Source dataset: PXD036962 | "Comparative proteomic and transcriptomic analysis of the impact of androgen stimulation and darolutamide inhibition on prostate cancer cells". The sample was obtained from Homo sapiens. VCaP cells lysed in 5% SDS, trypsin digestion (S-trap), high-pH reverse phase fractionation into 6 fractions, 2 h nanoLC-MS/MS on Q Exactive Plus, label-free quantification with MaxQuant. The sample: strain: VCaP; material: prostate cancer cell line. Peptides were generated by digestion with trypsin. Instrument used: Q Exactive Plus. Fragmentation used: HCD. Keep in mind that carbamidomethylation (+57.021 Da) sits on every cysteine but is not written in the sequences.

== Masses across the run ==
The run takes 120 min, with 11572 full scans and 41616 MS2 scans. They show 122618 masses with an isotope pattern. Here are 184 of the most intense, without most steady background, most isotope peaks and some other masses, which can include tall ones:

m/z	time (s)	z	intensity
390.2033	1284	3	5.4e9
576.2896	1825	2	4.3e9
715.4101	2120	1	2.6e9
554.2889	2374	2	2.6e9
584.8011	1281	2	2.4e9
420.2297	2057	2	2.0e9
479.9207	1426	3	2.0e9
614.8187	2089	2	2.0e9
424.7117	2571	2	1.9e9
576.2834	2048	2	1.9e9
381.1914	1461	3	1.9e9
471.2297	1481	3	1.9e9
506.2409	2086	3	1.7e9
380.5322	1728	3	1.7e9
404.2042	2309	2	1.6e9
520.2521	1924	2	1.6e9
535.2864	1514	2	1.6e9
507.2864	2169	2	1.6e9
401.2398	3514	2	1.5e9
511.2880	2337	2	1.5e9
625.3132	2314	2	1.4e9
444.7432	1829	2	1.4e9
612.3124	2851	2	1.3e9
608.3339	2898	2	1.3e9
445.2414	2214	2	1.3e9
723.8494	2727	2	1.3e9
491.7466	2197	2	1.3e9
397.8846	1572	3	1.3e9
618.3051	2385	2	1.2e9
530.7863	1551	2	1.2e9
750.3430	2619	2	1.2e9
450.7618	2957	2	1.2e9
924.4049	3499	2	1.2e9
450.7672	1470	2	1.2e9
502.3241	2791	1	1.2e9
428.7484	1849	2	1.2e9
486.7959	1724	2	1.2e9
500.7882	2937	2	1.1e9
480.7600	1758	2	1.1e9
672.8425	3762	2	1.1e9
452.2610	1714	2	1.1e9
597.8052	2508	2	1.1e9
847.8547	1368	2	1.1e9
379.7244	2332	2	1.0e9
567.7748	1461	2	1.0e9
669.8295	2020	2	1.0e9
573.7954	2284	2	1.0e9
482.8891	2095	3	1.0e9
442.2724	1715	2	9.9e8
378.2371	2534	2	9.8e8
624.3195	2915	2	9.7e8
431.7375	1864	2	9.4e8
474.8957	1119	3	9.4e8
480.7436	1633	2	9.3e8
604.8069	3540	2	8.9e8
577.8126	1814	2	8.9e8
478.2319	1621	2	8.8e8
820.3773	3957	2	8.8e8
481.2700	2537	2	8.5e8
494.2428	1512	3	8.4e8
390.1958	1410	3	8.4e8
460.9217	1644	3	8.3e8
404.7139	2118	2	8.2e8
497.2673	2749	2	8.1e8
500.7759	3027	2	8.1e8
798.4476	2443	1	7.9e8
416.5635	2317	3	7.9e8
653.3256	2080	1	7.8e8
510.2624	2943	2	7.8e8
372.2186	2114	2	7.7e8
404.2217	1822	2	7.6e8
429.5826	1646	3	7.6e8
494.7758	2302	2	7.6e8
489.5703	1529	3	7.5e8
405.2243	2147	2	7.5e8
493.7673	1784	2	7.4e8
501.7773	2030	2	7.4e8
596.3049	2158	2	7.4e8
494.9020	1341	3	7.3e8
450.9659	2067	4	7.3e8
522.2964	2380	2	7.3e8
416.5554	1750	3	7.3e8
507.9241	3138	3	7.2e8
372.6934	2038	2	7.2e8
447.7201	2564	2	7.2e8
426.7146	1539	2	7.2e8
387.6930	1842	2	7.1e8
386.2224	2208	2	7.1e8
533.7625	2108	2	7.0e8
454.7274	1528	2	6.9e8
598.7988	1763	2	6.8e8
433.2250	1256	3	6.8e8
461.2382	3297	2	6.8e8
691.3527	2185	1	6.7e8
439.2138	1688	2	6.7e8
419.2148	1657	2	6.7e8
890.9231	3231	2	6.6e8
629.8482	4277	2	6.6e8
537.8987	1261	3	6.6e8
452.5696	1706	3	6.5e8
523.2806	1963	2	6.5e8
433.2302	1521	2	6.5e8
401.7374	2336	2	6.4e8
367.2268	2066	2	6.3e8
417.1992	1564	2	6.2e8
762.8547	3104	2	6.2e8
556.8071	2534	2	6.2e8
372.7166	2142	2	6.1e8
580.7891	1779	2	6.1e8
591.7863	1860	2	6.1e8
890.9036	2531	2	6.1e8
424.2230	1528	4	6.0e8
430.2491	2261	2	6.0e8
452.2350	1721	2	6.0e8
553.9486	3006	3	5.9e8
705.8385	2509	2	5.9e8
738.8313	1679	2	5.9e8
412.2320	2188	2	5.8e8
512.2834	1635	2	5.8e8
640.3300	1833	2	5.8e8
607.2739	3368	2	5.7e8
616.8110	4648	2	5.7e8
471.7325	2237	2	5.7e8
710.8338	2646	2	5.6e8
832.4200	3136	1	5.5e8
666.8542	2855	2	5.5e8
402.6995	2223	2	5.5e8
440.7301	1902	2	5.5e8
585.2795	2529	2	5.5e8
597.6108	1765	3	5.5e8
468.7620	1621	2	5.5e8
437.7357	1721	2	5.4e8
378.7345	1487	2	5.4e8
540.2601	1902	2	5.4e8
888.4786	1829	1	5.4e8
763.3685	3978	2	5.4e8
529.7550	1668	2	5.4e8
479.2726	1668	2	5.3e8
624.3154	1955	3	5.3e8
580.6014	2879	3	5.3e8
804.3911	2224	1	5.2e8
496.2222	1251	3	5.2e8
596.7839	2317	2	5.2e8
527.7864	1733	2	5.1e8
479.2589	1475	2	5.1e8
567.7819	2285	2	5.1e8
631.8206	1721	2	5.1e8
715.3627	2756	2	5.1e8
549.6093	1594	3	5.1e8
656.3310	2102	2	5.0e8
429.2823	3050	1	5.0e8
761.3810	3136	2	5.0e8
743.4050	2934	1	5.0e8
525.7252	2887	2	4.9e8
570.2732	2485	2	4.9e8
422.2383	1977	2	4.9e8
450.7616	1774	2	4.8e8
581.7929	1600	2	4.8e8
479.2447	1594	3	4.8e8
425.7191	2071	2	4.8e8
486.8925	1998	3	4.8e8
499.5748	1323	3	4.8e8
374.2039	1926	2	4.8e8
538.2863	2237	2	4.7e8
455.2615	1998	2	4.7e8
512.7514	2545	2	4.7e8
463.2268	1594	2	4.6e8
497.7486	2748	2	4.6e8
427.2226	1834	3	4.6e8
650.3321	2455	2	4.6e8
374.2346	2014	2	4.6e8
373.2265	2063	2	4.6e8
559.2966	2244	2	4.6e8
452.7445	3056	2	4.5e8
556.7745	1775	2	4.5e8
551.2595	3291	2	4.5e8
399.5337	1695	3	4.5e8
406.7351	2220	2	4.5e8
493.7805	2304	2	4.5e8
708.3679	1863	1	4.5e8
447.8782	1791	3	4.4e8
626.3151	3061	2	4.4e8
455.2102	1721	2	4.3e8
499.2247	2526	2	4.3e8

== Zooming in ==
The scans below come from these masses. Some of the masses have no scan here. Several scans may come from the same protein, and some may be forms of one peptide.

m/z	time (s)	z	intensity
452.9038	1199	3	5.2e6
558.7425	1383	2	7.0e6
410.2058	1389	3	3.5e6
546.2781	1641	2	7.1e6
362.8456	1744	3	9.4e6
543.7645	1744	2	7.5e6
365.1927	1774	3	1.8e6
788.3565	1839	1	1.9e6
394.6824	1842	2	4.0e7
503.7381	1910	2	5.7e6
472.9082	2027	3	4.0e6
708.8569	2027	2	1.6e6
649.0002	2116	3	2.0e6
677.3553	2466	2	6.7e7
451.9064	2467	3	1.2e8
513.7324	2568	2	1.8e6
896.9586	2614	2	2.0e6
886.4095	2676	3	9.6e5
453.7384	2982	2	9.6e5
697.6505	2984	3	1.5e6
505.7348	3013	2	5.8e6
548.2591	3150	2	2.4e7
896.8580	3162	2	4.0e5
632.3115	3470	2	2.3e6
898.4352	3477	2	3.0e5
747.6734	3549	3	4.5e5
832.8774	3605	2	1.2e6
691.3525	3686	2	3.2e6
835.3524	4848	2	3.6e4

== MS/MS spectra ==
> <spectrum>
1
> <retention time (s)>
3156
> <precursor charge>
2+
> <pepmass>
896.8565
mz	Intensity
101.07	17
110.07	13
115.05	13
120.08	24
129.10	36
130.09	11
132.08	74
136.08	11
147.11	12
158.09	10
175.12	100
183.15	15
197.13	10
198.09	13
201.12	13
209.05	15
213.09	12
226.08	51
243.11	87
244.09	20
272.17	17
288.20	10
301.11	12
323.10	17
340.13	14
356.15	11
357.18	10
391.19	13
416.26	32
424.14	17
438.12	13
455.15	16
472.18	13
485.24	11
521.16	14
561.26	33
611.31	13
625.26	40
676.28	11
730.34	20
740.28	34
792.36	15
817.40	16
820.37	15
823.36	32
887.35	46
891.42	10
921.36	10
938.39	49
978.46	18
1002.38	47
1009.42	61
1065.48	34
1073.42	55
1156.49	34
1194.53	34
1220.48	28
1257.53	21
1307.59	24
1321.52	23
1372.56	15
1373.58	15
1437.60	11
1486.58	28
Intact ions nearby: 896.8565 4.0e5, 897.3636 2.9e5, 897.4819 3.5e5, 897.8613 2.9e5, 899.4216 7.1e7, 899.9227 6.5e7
Ions assigned:
175.12 → y1
243.11 → b2
1009.42 → y9-CH4SO
1073.42 → y9
226.08 → b2-NH3
938.39 → y8-CH4SO
1002.38 → y8
887.35 → y7
625.26 → y5
1156.49 → y10-CH4SO
740.28 → y6
561.26 → y5-CH4SO
823.36 → y7-CH4SO
1220.48 → y10
120.08 → imm. F
1321.52 → y11
1257.53 → y11-CH4SO
101.07 → imm. Q
455.15 → b4-NH3
1372.56 → y12-CH4SO
340.13 → b3-NH3
472.18 → b4
391.19 → y3
676.28 → y6-CH4SO
158.09 → y1-NH3
Matches:
1) NQNDTFADFDSM[+15.9949]TDR (0.99)

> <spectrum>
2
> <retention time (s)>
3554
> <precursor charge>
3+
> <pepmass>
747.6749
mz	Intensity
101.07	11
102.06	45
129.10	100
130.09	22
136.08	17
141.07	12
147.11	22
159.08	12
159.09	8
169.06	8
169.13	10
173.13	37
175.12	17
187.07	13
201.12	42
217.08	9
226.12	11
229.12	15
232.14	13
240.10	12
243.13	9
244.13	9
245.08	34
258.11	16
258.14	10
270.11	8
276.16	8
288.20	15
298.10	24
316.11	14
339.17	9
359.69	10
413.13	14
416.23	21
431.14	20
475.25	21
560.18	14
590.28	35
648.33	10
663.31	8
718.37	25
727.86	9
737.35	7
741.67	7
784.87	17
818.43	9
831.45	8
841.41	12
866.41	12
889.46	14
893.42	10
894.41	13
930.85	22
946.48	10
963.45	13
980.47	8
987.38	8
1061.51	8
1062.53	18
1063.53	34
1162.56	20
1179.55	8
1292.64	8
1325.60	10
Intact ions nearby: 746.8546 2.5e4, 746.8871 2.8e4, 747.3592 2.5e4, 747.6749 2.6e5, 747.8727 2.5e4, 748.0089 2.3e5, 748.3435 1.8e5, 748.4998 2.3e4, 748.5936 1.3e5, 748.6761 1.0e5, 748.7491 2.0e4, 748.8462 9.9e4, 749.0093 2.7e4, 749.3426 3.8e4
Ions assigned:
129.10 → y1-H2O
102.06 → imm. E
590.28 → y5
718.37 → y6
298.10 → b3-H2O
147.11 → y1
130.09 → y1-NH3
475.25 → y4
416.23 → y7++
431.14 → b4
1162.56 → y10
136.08 → imm. Y
784.87 → y13++
560.18 → b5
316.11 → b3
413.13 → b4-H2O
187.07 → b2
963.45 → y16++
159.08 → a2
841.41 → y14++
101.07 → imm. Q
258.14 → y2-H2O
1325.60 → y11
359.69 → y6++
946.48 → y8
169.06 → b2-H2O
831.45 → y7
663.31 → y11++
741.67 → prec-H2O+++
Matches:
1) [+27.9949]-GTEDELDKYSEDLKDAQEK (0.85)

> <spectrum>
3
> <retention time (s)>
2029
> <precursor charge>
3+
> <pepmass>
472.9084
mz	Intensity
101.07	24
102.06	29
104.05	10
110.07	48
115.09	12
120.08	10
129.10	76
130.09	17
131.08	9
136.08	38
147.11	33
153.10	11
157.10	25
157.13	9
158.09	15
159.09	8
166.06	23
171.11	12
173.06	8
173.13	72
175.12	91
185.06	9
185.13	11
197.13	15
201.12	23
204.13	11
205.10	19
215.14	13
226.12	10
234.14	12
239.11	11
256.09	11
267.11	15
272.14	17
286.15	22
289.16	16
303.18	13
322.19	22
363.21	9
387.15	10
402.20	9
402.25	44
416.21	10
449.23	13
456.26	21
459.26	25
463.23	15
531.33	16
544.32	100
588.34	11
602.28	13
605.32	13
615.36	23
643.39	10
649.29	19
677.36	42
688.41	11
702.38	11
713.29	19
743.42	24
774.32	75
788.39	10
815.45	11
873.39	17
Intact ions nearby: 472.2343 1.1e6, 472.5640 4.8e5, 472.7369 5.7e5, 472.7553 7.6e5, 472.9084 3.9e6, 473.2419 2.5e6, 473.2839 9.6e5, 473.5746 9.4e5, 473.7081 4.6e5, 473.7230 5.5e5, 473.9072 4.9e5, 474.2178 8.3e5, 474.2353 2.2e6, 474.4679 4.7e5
Ions assigned:
544.32 → y5
175.12 → y1
774.32 → b8
402.25 → y3
102.06 → imm. E
456.26 → y4-NH3
272.14 → y2-NH3
873.39 → b9
289.16 → y2
158.09 → y1-NH3
602.28 → b6
643.39 → y6
402.20 → b4
Matches:
1) KASDAEGDVAALNR (0.99)

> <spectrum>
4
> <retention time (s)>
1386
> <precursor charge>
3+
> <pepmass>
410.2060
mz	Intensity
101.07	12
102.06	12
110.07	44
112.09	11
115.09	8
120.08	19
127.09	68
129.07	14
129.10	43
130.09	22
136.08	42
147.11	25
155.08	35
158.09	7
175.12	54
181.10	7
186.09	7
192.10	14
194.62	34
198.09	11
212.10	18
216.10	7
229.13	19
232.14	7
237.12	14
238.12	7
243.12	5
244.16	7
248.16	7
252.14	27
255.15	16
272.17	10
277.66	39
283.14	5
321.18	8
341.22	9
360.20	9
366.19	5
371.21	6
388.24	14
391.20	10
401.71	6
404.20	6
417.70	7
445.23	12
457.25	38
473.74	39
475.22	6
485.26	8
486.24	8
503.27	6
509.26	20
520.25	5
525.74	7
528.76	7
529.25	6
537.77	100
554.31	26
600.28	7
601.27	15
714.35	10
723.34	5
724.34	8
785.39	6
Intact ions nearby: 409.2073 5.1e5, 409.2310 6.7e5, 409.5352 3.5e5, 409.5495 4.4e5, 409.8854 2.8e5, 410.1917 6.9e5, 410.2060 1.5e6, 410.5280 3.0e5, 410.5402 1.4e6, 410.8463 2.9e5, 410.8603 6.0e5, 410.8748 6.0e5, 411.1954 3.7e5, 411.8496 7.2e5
Ions assigned:
537.77 → y11++
127.09 → a2
175.12 → y1
473.74 → y9++
155.08 → b2
194.62 → y3++
252.14 → y4++
509.26 → y10++
212.10 → b3
255.15 → a4
601.27 → y5-NH3
388.24 → y3
129.07 → internal GA
101.07 → internal GA-CO
445.23 → y8++
198.09 → internal AGS-H2O
112.09 → imm. R-NH3
391.20 → y12+++
714.35 → y6-NH3
486.24 → y4-NH3
485.26 → y4-H2O
186.09 → internal GAG
528.76 → y11-H2O++
158.09 → y1-NH3
216.10 → internal AGS
503.27 → y4
401.71 → y7++
371.21 → y3-NH3
785.39 → y7-NH3
404.20 → prec-H2O+++
529.25 → y11-NH3++
366.19 → y6++
283.14 → b4
Matches:
1) GPGAGSALDDGRR (0.99)

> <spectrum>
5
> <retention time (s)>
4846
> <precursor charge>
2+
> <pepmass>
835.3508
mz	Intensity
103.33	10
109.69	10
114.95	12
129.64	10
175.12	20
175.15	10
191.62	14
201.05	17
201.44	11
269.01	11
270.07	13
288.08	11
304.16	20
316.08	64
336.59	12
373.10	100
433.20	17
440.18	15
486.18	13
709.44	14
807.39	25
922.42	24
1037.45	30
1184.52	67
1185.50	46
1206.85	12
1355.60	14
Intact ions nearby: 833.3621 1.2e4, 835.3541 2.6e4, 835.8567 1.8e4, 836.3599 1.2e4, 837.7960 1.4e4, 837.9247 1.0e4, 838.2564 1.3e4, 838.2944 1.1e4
Ions assigned:
373.10 → b4
1184.52 → y9
316.08 → b3
1037.45 → y8
807.39 → y6
922.42 → y7
304.16 → y2
175.12 → y1
433.20 → y3
201.05 → b2
486.18 → b5
288.08 → a3
Matches:
1) [+27.9949]-GDDGIFDDNFIEER (0.90)

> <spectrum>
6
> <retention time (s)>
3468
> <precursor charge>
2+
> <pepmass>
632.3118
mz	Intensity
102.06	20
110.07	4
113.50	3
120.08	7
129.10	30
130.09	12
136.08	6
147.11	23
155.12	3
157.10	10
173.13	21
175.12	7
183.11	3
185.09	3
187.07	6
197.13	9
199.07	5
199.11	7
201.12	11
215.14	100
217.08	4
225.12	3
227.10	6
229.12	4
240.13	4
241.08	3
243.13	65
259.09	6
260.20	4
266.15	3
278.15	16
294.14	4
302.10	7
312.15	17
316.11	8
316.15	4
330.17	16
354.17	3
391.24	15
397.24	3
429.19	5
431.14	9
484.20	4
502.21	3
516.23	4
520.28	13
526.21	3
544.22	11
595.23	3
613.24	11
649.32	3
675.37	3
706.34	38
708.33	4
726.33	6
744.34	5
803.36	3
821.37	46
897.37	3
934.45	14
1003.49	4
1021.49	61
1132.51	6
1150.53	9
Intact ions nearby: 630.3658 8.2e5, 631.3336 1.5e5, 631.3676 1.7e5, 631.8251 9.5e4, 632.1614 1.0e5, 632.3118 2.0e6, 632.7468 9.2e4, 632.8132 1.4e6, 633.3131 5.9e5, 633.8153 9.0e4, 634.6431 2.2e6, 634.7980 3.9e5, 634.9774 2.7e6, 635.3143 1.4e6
Ions assigned:
215.14 → a2
243.13 → b2
1021.49 → y9
821.37 → y7
706.34 → y6
129.10 → y1-H2O
147.11 → y1
173.13 → internal SL-CO
102.06 → imm. E
312.15 → b3-H2O
278.15 → y2
330.17 → b3
391.24 → y3
934.45 → y8
520.28 → y4
130.09 → y1-NH3
201.12 → internal SL
431.14 → internal DGEE
1150.53 → y10
316.11 → internal GEE
302.10 → internal DGE
187.07 → internal GE
259.09 → internal EE
726.33 → b7-H2O
1132.51 → y10-H2O
744.34 → b7
199.07 → internal ES-H2O
316.15 → internal SLD
217.08 → internal ES
229.12 → internal LD
649.32 → y5
241.08 → internal EE-H2O
803.36 → y7-H2O
183.11 → internal SL-H2O
225.12 → b2-H2O
Matches:
1) LESLDGEELMK (0.99)

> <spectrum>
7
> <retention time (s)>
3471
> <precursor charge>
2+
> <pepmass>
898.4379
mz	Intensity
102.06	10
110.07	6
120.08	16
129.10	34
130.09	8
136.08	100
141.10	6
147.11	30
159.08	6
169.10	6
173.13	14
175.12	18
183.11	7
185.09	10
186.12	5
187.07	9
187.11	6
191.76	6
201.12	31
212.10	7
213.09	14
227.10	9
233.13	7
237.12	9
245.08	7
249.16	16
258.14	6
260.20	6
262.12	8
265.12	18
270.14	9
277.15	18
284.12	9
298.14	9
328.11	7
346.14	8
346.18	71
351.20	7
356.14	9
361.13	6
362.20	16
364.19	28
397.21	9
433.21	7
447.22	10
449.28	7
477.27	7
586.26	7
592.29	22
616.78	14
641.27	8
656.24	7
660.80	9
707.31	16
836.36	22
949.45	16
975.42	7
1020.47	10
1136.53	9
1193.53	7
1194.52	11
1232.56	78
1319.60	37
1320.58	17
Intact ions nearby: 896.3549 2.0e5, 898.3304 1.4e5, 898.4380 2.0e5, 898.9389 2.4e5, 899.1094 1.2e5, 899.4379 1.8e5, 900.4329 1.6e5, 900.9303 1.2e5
Ions assigned:
136.08 → imm. Y
1232.56 → y11
346.18 → b3-H2O
1319.60 → y12
129.10 → y1-H2O
201.12 → b2
147.11 → y1
364.19 → b3
836.36 → y7
592.29 → y5
265.12 → internal TY
277.15 → internal YL
362.20 → y3
249.16 → internal YL-CO
949.45 → y8
616.78 → y11++
173.13 → a2
213.09 → internal PD
102.06 → imm. E
185.09 → internal SP
187.07 → internal DA
284.12 → internal PDA
397.21 → internal PDAI
237.12 → internal TY-CO
130.09 → y1-NH3
477.27 → b4
449.28 → a4
183.11 → b2-H2O
245.08 → internal ED
159.08 → internal DA-CO
258.14 → y2-NH3
Matches:
1) VTYLSPDAIEDTESQK (0.99)

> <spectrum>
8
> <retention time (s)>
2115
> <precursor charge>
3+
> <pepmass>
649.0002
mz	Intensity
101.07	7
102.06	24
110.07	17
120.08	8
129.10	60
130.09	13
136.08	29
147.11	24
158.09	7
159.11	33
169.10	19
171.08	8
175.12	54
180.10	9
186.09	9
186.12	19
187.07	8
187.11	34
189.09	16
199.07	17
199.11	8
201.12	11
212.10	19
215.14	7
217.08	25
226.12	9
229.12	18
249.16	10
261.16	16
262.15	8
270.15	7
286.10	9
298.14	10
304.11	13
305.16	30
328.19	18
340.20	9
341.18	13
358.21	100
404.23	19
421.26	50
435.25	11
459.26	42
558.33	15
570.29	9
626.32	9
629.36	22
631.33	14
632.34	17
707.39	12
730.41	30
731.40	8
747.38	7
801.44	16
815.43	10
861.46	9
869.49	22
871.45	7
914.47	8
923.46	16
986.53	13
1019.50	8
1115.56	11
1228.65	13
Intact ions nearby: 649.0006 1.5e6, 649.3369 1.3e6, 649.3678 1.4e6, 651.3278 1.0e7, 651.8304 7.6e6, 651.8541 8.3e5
Ions assigned:
358.21 → y3
129.10 → y1-H2O
459.26 → y4
187.11 → b2
159.11 → a2
730.41 → y7
217.08 → internal SE
147.11 → y1
102.06 → imm. E
629.36 → y6
169.10 → b2-H2O
212.10 → internal PN
186.12 → internal GK
199.07 → internal SE-H2O
189.09 → internal SE-CO
801.44 → y8
261.16 → y2
923.46 → y18++
558.33 → y5
1228.65 → y12
304.11 → internal SES
986.53 → y10
130.09 → y1-NH3
341.18 → y3-NH3
707.39 → y14++
1115.56 → y11
201.12 → internal VT
815.43 → y16++
298.14 → b3-H2O
186.09 → internal GQ
286.10 → internal SES-H2O
340.20 → y3-H2O
914.47 → y18-H2O++
199.11 → internal TP
187.07 → internal EG
158.09 → internal GQ-CO
101.07 → imm. Q
Matches:
1) VSESEGKLEGQATAVTPNK (0.99)

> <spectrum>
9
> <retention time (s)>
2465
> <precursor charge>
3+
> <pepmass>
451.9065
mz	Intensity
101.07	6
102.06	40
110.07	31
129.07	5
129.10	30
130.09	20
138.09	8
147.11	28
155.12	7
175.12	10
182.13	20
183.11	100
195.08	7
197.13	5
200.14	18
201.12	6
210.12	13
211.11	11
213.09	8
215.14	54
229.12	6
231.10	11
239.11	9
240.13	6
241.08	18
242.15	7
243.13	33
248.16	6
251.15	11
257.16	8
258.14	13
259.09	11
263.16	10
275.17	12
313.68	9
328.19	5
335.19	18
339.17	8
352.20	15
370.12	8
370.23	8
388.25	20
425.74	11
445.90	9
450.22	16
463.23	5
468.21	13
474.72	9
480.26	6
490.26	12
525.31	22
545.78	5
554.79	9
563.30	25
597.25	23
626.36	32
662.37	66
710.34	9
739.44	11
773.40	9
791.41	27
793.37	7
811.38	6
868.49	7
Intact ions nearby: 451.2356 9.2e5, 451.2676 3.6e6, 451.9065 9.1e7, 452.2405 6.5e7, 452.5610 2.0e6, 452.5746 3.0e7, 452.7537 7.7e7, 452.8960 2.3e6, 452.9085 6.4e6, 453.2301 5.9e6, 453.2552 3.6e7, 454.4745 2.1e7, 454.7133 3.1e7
Ions assigned:
102.06 → imm. E
626.36 → y5
110.07 → imm. H
129.10 → y1-H2O
147.11 → y1
597.25 → b5-H2O
525.31 → y4
130.09 → y1-NH3
388.25 → y3
200.14 → a2
352.20 → internal LTH
258.14 → y2-NH3
468.21 → b4-H2O
210.12 → b2-H2O
490.26 → y8-H2O++
275.17 → y2
739.44 → y6
211.11 → b2-NH3
425.74 → y7-H2O++
263.16 → y4++
554.79 → y9-H2O++
445.90 → prec-H2O+++
313.68 → y5++
710.34 → b6-H2O
474.72 → b8-H2O++
257.16 → y2-H2O
339.17 → b3-H2O
370.23 → y6++
138.09 → y2++
868.49 → y7
811.38 → b7-H2O
480.26 → internal THLQ
101.07 → a1
Matches:
1) QVEEELTHLQK (0.99)

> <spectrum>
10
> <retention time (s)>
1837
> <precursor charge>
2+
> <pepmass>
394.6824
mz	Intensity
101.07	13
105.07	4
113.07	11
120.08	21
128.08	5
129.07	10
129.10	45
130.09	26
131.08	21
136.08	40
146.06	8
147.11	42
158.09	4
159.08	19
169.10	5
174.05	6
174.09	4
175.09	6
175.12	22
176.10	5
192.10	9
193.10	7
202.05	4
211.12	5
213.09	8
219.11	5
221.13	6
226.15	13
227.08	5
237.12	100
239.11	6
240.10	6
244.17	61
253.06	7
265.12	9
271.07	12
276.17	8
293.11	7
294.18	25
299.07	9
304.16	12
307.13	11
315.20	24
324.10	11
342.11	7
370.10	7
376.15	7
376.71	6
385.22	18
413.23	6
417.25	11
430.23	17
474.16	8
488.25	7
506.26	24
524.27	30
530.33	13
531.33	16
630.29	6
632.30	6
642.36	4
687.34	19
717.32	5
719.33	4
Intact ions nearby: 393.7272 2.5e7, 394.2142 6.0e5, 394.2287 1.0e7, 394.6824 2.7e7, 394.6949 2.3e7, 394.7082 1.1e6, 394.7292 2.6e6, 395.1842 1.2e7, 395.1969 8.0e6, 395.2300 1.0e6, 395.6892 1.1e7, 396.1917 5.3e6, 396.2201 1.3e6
Ions assigned:
244.17 → y2
129.10 → y1-H2O
147.11 → y1
130.09 → y1-NH3
315.20 → y3
430.23 → y4
226.15 → y2-H2O
474.16 → b4
Matches:
1) WGDDAPK (0.98)

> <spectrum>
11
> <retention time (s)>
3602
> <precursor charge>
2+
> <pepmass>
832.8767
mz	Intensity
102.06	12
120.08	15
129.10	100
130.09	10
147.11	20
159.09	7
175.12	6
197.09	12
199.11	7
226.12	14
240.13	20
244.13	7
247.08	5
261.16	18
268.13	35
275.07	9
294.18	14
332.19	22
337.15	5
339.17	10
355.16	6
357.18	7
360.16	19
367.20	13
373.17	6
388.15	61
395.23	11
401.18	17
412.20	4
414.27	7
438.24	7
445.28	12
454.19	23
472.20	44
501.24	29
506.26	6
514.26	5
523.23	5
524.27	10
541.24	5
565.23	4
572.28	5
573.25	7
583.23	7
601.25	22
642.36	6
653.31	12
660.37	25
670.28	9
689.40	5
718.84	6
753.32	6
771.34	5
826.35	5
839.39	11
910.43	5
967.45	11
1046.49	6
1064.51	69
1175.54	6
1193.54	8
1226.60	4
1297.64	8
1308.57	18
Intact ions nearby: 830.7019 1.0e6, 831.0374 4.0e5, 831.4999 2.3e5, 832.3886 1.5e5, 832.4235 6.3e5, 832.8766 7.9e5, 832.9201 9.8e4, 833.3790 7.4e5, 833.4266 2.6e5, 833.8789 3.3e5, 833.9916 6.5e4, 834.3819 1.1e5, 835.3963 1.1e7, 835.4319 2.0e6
Ions assigned:
129.10 → y1-H2O
1064.51 → y9
472.20 → b4
454.19 → b4-H2O
601.25 → b5
147.11 → y1
1308.57 → y11
120.08 → imm. F
294.18 → y2
226.12 → internal PGA
102.06 → imm. E
653.31 → y5
395.23 → y3
967.45 → y8
839.39 → y6
130.09 → y1-NH3
524.27 → y4
339.17 → b3-H2O
670.28 → internal PGAWEE
1193.54 → y10
159.09 → imm. W
357.18 → b3
583.23 → b5-H2O
573.25 → a5
1175.54 → y10-H2O
373.17 → internal EKD
355.16 → internal EPGA
718.84 → y12++
506.26 → y4-H2O
1046.49 → y9-H2O
541.24 → internal PGAWE
826.35 → b8
910.43 → y7
412.20 → internal PGAW
Matches:
1) [+27.9949]-AEKDEPGAWEETFK (0.85)

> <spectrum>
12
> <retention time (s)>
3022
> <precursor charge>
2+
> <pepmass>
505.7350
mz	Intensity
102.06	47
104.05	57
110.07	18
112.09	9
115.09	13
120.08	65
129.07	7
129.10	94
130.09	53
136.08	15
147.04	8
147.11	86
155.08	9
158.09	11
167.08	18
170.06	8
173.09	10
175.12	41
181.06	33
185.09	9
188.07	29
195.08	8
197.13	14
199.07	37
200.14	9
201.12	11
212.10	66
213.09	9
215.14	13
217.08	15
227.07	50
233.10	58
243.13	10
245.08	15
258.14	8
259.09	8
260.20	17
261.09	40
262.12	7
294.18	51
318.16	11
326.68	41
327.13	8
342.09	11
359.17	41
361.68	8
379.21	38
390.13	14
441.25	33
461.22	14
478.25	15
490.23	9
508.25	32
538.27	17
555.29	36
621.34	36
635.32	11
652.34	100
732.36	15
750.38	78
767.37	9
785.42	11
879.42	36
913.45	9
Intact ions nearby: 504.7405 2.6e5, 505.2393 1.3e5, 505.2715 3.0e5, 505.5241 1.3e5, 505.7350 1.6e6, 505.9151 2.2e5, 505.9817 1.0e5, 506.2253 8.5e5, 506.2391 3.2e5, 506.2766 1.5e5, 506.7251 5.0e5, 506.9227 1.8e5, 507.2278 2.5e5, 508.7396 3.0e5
Ions assigned:
750.38 → y6
120.08 → imm. F
233.10 → a2
104.05 → imm. M
102.06 → imm. E
175.12 → y1
261.09 → b2
379.21 → y3
621.34 → y5
879.42 → y7
508.25 → y4
732.36 → y6-H2O
390.13 → b3
158.09 → y1-NH3
112.09 → imm. R-NH3
Matches:
1) MEEIEGFR (0.99)

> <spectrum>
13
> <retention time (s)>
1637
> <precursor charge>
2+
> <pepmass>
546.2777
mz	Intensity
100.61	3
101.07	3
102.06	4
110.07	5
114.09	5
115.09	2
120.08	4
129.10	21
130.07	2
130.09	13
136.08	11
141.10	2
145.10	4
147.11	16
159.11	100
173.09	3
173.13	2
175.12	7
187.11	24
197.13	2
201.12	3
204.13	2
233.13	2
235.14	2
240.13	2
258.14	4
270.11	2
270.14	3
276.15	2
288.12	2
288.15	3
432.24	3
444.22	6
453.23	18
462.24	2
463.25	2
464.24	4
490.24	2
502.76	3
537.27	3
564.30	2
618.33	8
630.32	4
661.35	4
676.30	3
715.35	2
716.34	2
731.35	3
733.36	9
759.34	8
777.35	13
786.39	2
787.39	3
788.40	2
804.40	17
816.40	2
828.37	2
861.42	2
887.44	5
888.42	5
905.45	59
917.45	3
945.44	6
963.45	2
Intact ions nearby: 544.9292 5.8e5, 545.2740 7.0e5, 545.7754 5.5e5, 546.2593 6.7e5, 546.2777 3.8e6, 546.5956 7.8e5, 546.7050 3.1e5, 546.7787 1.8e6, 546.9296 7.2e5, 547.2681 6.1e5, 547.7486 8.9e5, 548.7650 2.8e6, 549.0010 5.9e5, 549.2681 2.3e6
Ions assigned:
159.11 → a2
905.45 → y7
187.11 → b2
129.10 → y1-H2O
453.23 → y7++
804.40 → y6
147.11 → y1
130.09 → y1-NH3
733.36 → y5
618.33 → y4
444.22 → y3-H2O
945.44 → b8
888.42 → y7-NH3
887.44 → y7-H2O
258.14 → y2-H2O
630.32 → b6
145.10 → internal TA-CO
102.06 → imm. E
537.27 → prec-H2O++
288.15 → b3
917.45 → a8
270.14 → b3-H2O
201.12 → internal VT
173.09 → internal TA
502.76 → y8++
288.12 → internal TAD
788.40 → a7
786.39 → y6-H2O
816.40 → b7
173.13 → internal VT-CO
715.35 → y5-H2O
716.34 → y5-NH3
462.24 → y3
276.15 → y2
Matches:
1) SVTADRWEK (0.99)

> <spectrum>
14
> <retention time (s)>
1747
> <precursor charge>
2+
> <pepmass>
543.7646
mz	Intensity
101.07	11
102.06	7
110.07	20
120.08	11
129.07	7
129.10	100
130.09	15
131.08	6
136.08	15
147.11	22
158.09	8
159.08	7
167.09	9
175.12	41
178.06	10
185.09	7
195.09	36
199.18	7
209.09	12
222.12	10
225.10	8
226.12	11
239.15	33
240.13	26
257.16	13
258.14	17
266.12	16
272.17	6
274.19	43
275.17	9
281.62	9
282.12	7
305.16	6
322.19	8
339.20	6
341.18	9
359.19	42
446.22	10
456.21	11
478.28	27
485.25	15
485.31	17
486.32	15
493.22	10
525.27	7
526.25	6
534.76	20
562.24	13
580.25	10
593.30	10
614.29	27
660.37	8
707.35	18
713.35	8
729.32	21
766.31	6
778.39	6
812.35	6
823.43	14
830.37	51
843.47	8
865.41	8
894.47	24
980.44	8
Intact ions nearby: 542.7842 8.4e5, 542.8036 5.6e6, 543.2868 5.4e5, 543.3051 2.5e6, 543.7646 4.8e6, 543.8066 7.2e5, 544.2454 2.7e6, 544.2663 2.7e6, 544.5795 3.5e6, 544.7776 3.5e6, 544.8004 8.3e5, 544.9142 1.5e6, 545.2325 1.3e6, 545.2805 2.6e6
Ions assigned:
830.37 → y6
175.12 → y1
239.15 → b2-H2O
614.29 → y4
240.13 → b2-NH3
729.32 → y5
534.76 → prec-H2O++
136.08 → imm. Y
485.25 → y3
257.16 → b2
120.08 → imm. F
456.21 → b4-NH3
101.07 → a1
341.18 → b3-NH3
158.09 → y1-NH3
322.19 → y2
102.06 → imm. E
305.16 → y2-NH3
Matches:
1) QKTDEYFR (0.99)
Likely also present: HSGPNSADSANDGFVR/3 at m/z 544.25, with b2 225.10, y2 274.19, b3 282.12, y4 478.28, b5 493.22, b6 580.25, y5 593.30, y6 707.35, b8 766.31, y7 778.39, y8 865.41, y9 980.44

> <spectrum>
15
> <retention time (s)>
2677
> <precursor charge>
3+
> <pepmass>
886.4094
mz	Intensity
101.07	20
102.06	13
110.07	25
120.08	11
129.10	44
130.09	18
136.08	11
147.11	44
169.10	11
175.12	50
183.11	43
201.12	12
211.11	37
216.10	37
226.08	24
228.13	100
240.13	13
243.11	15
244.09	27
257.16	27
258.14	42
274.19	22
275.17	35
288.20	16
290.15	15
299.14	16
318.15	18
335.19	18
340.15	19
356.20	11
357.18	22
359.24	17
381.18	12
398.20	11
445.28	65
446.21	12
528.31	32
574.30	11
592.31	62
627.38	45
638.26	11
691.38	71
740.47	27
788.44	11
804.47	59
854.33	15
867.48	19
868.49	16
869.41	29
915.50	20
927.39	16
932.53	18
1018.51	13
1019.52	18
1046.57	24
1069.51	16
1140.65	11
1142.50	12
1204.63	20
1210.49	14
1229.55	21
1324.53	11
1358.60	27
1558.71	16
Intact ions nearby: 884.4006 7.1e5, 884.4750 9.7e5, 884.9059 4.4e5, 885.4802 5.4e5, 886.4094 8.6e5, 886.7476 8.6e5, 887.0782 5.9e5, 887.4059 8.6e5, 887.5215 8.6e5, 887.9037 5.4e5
Ions assigned:
228.13 → b2
691.38 → y6
445.28 → y4
592.31 → y5
804.47 → y7
627.38 → y6-CH4SO
129.10 → y1-H2O
147.11 → y1
258.14 → y2-NH3
211.11 → b2-NH3
216.10 → internal TN
275.17 → y2
528.31 → y5-CH4SO
257.16 → y2-H2O
244.09 → internal NE
740.47 → y7-CH4SO
110.07 → imm. H
226.08 → internal NE-H2O
1046.57 → y9
357.18 → b3
1204.63 → y11
101.07 → imm. Q
915.50 → y8-NH3
340.15 → b3-NH3
932.53 → y8
318.15 → internal M[+15.9949]GI
130.09 → y1-NH3
927.39 → b16++
243.11 → internal NQ
854.33 → b15-H2O++
1210.49 → b10
102.06 → imm. E
446.21 → internal M[+15.9949]GIQ
1142.50 → y20-NH3++
356.20 → internal NQL
574.30 → y10++
1324.53 → b11
Matches:
1) LNESDEQHQENEGTNQLVM[+15.9949]GIQK (0.99)

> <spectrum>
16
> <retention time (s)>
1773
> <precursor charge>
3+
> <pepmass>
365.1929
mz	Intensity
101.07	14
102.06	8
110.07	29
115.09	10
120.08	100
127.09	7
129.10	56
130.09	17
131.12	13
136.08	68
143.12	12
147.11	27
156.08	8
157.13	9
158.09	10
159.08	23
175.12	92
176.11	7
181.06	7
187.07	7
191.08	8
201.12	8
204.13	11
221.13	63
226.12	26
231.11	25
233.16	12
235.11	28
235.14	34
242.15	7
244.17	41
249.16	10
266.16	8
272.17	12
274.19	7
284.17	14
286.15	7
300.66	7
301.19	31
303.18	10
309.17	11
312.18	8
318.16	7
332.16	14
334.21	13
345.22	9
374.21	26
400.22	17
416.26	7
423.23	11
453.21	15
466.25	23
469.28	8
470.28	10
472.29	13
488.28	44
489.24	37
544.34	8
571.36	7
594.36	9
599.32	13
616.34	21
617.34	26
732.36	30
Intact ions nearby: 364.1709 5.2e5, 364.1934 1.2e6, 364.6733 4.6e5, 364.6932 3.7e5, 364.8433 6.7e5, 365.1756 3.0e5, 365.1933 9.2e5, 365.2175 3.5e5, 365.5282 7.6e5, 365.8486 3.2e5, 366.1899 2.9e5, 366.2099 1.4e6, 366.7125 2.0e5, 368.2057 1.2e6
Ions assigned:
120.08 → imm. F
175.12 → y1
221.13 → a2
489.24 → y4
732.36 → y6
617.34 → y5
374.21 → y3
231.11 → b2-H2O
101.07 → imm. Q
334.21 → a3
309.17 → y5++
423.23 → y7++
303.18 → y2
158.09 → y1-NH3
300.66 → y5-NH3++
286.15 → y2-NH3
Matches:
1) TFLDKDAQR (0.99)

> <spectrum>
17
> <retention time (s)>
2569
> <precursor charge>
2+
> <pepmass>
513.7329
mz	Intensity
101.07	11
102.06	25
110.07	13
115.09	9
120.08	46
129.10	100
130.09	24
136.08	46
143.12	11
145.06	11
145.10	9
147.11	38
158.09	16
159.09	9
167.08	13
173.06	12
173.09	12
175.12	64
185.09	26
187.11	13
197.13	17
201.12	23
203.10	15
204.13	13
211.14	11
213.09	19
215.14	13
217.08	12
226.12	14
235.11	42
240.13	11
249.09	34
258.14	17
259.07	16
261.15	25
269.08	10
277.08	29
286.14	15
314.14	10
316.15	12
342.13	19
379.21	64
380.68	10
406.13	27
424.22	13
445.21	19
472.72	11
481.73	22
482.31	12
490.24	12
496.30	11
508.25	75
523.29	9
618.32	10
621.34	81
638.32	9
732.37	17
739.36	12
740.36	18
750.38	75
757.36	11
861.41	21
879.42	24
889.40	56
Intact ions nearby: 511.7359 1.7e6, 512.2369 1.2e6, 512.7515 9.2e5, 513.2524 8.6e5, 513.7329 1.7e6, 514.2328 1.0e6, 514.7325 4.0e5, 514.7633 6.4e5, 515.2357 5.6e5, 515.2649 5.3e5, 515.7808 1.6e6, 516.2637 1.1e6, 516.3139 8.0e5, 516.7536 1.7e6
Against scan 12, the neutral mass is about 16.00 Da heavier. The peaks in common include that scan's y1, y3, y4, y5, y6 and y7. Moved by the same mass: that scan's b2 to 277.08, b3 to 406.13.
Ions assigned:
621.34 → y5
508.25 → y4
750.38 → y6
379.21 → y3
175.12 → y1
120.08 → imm. F
249.09 → a2
277.08 → b2
406.13 → b3
102.06 → imm. E
879.42 → y7
481.73 → prec-CH4SO++
861.41 → y7-H2O
213.09 → b2-CH4SO
342.13 → b3-CH4SO
732.37 → y6-H2O
259.07 → b2-H2O
158.09 → y1-NH3
490.24 → y4-H2O
Matches:
1) M[+15.9949]EEIEGFR (0.99)

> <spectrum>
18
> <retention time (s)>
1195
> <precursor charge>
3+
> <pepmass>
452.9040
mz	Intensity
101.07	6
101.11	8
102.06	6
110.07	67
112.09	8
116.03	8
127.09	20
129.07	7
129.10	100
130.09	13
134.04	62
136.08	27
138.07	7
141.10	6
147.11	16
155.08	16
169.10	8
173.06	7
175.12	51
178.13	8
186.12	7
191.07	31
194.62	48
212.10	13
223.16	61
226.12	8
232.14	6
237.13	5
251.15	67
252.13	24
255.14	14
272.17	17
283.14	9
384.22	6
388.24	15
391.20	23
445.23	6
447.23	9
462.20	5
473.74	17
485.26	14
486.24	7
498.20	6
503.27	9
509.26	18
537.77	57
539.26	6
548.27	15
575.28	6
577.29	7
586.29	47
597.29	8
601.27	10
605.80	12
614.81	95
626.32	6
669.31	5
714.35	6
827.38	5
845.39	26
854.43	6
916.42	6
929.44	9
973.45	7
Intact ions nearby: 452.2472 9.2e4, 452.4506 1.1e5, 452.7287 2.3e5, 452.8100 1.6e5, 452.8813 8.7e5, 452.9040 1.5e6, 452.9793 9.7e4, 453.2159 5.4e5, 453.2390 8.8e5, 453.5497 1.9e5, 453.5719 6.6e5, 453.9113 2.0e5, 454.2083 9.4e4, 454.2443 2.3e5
Against scan 4, this peptide measures about 128.09 Da heavier. Recurring here: that scan's y3++, y4, y4++, y8++, y9++, y10++, y11++ and y12+++.
Ions assigned:
614.81 → y13++
537.77 → y11++
175.12 → y1
194.62 → y3++
586.29 → y12++
252.13 → y4++
391.20 → y12+++
127.09 → internal GP-CO
509.26 → y10++
473.74 → y9++
155.08 → internal GP
388.24 → y3
485.26 → y4-H2O
212.10 → internal GPG
605.80 → y13-H2O++
601.27 → y5-NH3
929.44 → y9-NH3
447.23 → prec-NH3+++
503.27 → y4
283.14 → internal GPGA
112.09 → imm. R-NH3
226.12 → b6-NH3++
101.11 → a1
169.10 → b2-NH3
577.29 → y12-H2O++
186.12 → b2
486.24 → y4-NH3
173.06 → internal DG
129.07 → internal GA
445.23 → y8++
626.32 → b8
714.35 → y6-NH3
101.07 → internal GA-CO
854.43 → b10
Matches:
1) KGPGAGSALDDGRR (0.99)

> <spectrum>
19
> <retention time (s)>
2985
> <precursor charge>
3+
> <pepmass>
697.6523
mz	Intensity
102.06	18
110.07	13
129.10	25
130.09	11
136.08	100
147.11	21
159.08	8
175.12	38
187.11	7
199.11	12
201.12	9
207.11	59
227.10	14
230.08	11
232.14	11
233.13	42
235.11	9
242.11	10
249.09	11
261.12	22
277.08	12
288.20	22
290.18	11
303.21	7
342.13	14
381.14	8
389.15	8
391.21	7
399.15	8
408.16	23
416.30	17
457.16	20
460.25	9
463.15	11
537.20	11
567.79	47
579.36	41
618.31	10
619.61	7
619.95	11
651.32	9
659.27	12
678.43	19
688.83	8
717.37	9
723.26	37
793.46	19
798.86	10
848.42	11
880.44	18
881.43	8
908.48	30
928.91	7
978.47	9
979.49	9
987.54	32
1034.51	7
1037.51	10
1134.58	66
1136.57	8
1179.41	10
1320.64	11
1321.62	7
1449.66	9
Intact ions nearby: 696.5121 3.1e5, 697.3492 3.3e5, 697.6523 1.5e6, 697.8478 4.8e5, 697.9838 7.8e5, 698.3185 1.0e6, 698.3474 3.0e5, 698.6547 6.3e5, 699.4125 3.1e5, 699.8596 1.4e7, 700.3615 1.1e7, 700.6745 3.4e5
Ions assigned:
136.08 → imm. Y
1134.58 → y9
207.11 → a2
567.79 → y9++
233.13 → internal YP-CO
579.36 → y4
175.12 → y1
723.26 → internal PYM[+15.9949]EGE
908.48 → y7
408.16 → internal PYM[+15.9949]
261.12 → internal YP
457.16 → internal PEDD
678.43 → y5
793.46 → y6
102.06 → imm. E
416.30 → y3
342.13 → internal PED
227.10 → internal EP
277.08 → internal M[+15.9949]E
199.11 → internal EP-CO
1320.64 → y11
463.15 → internal M[+15.9949]EGE
537.20 → internal PYM[+15.9949]E
249.09 → internal M[+15.9949]E-CO
290.18 → y4++
798.86 → y13++
235.11 → b2
303.21 → y2
619.61 → y15+++
928.91 → y15++
Matches:
1) AYPYM[+15.9949]EGEPEDDVYLKR (0.99)

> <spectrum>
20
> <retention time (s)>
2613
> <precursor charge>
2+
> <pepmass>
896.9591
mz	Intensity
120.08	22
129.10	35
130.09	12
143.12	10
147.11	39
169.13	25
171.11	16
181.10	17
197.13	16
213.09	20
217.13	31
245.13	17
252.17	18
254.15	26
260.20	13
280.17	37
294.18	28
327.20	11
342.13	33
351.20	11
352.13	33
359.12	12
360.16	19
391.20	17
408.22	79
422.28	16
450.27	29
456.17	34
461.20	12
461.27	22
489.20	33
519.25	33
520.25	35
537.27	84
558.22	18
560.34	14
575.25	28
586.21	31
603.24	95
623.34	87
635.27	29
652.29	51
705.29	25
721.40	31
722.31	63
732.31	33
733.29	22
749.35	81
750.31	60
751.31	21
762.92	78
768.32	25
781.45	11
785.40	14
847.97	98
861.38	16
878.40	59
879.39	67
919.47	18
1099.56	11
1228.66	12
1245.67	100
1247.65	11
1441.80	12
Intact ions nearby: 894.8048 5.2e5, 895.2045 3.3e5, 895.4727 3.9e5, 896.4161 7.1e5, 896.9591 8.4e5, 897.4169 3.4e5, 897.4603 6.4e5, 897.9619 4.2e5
Ions assigned: no assignments
Matches: unassigned

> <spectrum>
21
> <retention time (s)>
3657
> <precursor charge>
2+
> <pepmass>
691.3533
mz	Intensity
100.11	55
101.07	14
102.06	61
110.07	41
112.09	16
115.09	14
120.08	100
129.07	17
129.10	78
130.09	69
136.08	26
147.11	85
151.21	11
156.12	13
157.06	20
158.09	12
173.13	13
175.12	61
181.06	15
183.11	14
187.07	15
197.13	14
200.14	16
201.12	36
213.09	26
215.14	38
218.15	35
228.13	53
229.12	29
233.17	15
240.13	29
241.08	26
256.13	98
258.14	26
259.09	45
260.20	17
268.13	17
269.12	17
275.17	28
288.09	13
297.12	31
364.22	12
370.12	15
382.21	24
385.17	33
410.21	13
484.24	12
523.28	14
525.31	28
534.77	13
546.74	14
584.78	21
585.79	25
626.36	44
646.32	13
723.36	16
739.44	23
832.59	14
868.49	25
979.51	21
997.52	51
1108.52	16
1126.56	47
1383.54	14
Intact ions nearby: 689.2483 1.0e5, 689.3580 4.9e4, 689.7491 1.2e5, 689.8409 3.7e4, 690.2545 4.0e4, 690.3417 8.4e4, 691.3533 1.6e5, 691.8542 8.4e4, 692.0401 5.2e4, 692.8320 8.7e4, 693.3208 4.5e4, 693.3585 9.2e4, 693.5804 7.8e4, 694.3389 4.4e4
Against scan 9, this peptide measures about 27.99 Da heavier. The peaks in common include scan 9's y1, y2, y4, y5, y6 and y7.
Ions assigned:
256.13 → b2
147.11 → y1
129.10 → y1-H2O
130.09 → y1-NH3
102.06 → imm. E
228.13 → a2
997.52 → y8
1126.56 → y9
626.36 → y5
110.07 → imm. H
385.17 → b3
275.17 → y2
525.31 → y4
258.14 → y2-NH3
868.49 → y7
739.44 → y6
979.51 → y8-H2O
157.06 → b1
129.07 → a1
101.07 → imm. Q
Matches:
1) [+27.9949]-QVEEELTHLQK (0.90)

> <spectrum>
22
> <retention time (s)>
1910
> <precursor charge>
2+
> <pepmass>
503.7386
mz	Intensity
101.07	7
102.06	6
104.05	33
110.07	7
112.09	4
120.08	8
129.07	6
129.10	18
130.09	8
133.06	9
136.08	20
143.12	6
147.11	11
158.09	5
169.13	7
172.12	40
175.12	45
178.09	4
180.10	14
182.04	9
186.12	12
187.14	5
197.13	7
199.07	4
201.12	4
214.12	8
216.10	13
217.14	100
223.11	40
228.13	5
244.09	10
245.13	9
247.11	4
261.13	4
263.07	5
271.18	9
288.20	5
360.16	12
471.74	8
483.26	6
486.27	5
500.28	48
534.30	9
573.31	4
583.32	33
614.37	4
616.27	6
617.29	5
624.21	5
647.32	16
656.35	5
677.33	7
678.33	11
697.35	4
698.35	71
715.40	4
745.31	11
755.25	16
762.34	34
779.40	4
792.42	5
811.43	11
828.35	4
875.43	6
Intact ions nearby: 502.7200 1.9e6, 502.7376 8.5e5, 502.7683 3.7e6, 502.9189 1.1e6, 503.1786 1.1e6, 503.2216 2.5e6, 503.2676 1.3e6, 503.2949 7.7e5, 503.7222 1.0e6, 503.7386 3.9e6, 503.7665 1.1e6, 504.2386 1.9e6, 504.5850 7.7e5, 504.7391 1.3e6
Ions assigned:
217.14 → a2
698.35 → y6-CH4SO
500.28 → y4
175.12 → y1
762.34 → y6
583.32 → y5-CH4SO
104.05 → imm. M
647.32 → y5
360.16 → b3
745.31 → y6-NH3
811.43 → y7-CH4SO
245.13 → b2
471.74 → prec-CH4SO++
483.26 → y4-NH3
875.43 → y7
102.06 → imm. E
158.09 → y1-NH3
112.09 → imm. R-NH3
Matches:
1) MIDM[+15.9949]PVER (0.99)

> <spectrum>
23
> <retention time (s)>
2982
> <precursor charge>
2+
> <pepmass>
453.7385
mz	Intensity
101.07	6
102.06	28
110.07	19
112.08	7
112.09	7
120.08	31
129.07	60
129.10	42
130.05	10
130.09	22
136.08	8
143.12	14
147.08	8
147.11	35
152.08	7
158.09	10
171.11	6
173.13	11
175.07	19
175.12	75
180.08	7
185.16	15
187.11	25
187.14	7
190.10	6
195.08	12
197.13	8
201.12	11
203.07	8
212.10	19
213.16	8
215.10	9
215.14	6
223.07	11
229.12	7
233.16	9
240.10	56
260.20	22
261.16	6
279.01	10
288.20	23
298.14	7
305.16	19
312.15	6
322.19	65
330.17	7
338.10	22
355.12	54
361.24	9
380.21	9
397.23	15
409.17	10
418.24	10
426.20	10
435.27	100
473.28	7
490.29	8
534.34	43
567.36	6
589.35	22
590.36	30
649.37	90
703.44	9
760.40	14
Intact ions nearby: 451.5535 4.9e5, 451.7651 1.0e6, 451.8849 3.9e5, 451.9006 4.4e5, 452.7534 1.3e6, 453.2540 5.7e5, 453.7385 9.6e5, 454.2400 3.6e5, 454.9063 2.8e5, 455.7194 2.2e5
Ions assigned:
435.27 → y3
649.37 → y5
175.12 → y1
322.19 → y2
240.10 → b2-H2O
355.12 → b3-H2O
534.34 → y4
120.08 → imm. F
102.06 → a1
187.11 → internal DV-CO
305.16 → y2-NH3
185.16 → internal VL-CO
760.40 → y6-NH3
158.09 → y1-NH3
418.24 → y3-NH3
233.16 → internal LF-CO
215.10 → internal DV
380.21 → y6-H2O++
213.16 → internal VL
112.09 → imm. R-NH3
261.16 → internal LF
101.07 → imm. Q
Matches:
1) EQDVLFR (0.99)

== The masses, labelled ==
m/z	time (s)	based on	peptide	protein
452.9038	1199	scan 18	KGPGAGSALDDGRR	AP2A1
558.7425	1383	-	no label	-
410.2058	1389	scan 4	GPGAGSALDDGRR	AP2A1
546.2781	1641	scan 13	SVTADRWEK	RSF1
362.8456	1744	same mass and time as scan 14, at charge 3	QKTDEYFR	TBC1D15
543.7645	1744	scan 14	QKTDEYFR	TBC1D15
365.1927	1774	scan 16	TFLDKDAQR	RSF1
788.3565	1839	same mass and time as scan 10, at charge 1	WGDDAPK	INTS4
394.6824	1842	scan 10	WGDDAPK	INTS4
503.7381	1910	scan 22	MIDM[+15.9949]PVER	RNPS1
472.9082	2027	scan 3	KASDAEGDVAALNR	TPM4
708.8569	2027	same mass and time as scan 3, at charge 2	KASDAEGDVAALNR	TPM4
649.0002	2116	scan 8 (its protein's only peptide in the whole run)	VSESEGKLEGQATAVTPNK	OSBPL11 (rests on one peptide)
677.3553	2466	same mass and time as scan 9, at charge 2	QVEEELTHLQK	TPM4
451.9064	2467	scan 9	QVEEELTHLQK	TPM4
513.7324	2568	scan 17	M[+15.9949]EEIEGFR	DDX56
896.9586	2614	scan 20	no label	-
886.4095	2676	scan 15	LNESDEQHQENEGTNQLVM[+15.9949]GIQK	TAF7
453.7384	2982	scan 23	EQDVLFR	JADE1
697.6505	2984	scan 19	AYPYM[+15.9949]EGEPEDDVYLKR	MRPL1
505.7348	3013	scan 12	MEEIEGFR	DDX56
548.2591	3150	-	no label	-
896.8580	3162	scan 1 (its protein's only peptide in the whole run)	NQNDTFADFDSM[+15.9949]TDR	FAM135A (rests on one peptide)
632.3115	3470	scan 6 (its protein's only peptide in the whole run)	LESLDGEELMK	ARMH3 (rests on one peptide)
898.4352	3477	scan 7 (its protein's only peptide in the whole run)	VTYLSPDAIEDTESQK	SERGEF (rests on one peptide)
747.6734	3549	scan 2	[+27.9949]-GTEDELDKYSEDLKDAQEK	TPM4
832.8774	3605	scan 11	[+27.9949]-AEKDEPGAWEETFK	GANAB
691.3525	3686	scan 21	[+27.9949]-QVEEELTHLQK	TPM4
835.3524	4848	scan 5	[+27.9949]-GDDGIFDDNFIEER	SNX3

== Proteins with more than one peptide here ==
- Scans 2, 3, 9 and 21: 3 peptides of Isoform 2 of Tropomyosin alpha-4 chain (TPM4, P67936-2). These scans cover residues 38-48, 52-70 and 77-90 of its 284 residues.
- Scans 4 and 18: 2 peptides of AP-2 complex subunit alpha-1 (AP2A1, O95782). These scans cover residues 620-633 of its 977 residues.
- Scans 13 and 16: 2 peptides of Remodeling and spacing factor 1 (RSF1, Q96T23). These scans cover residues 81-89 and 594-602 of its 1441 residues.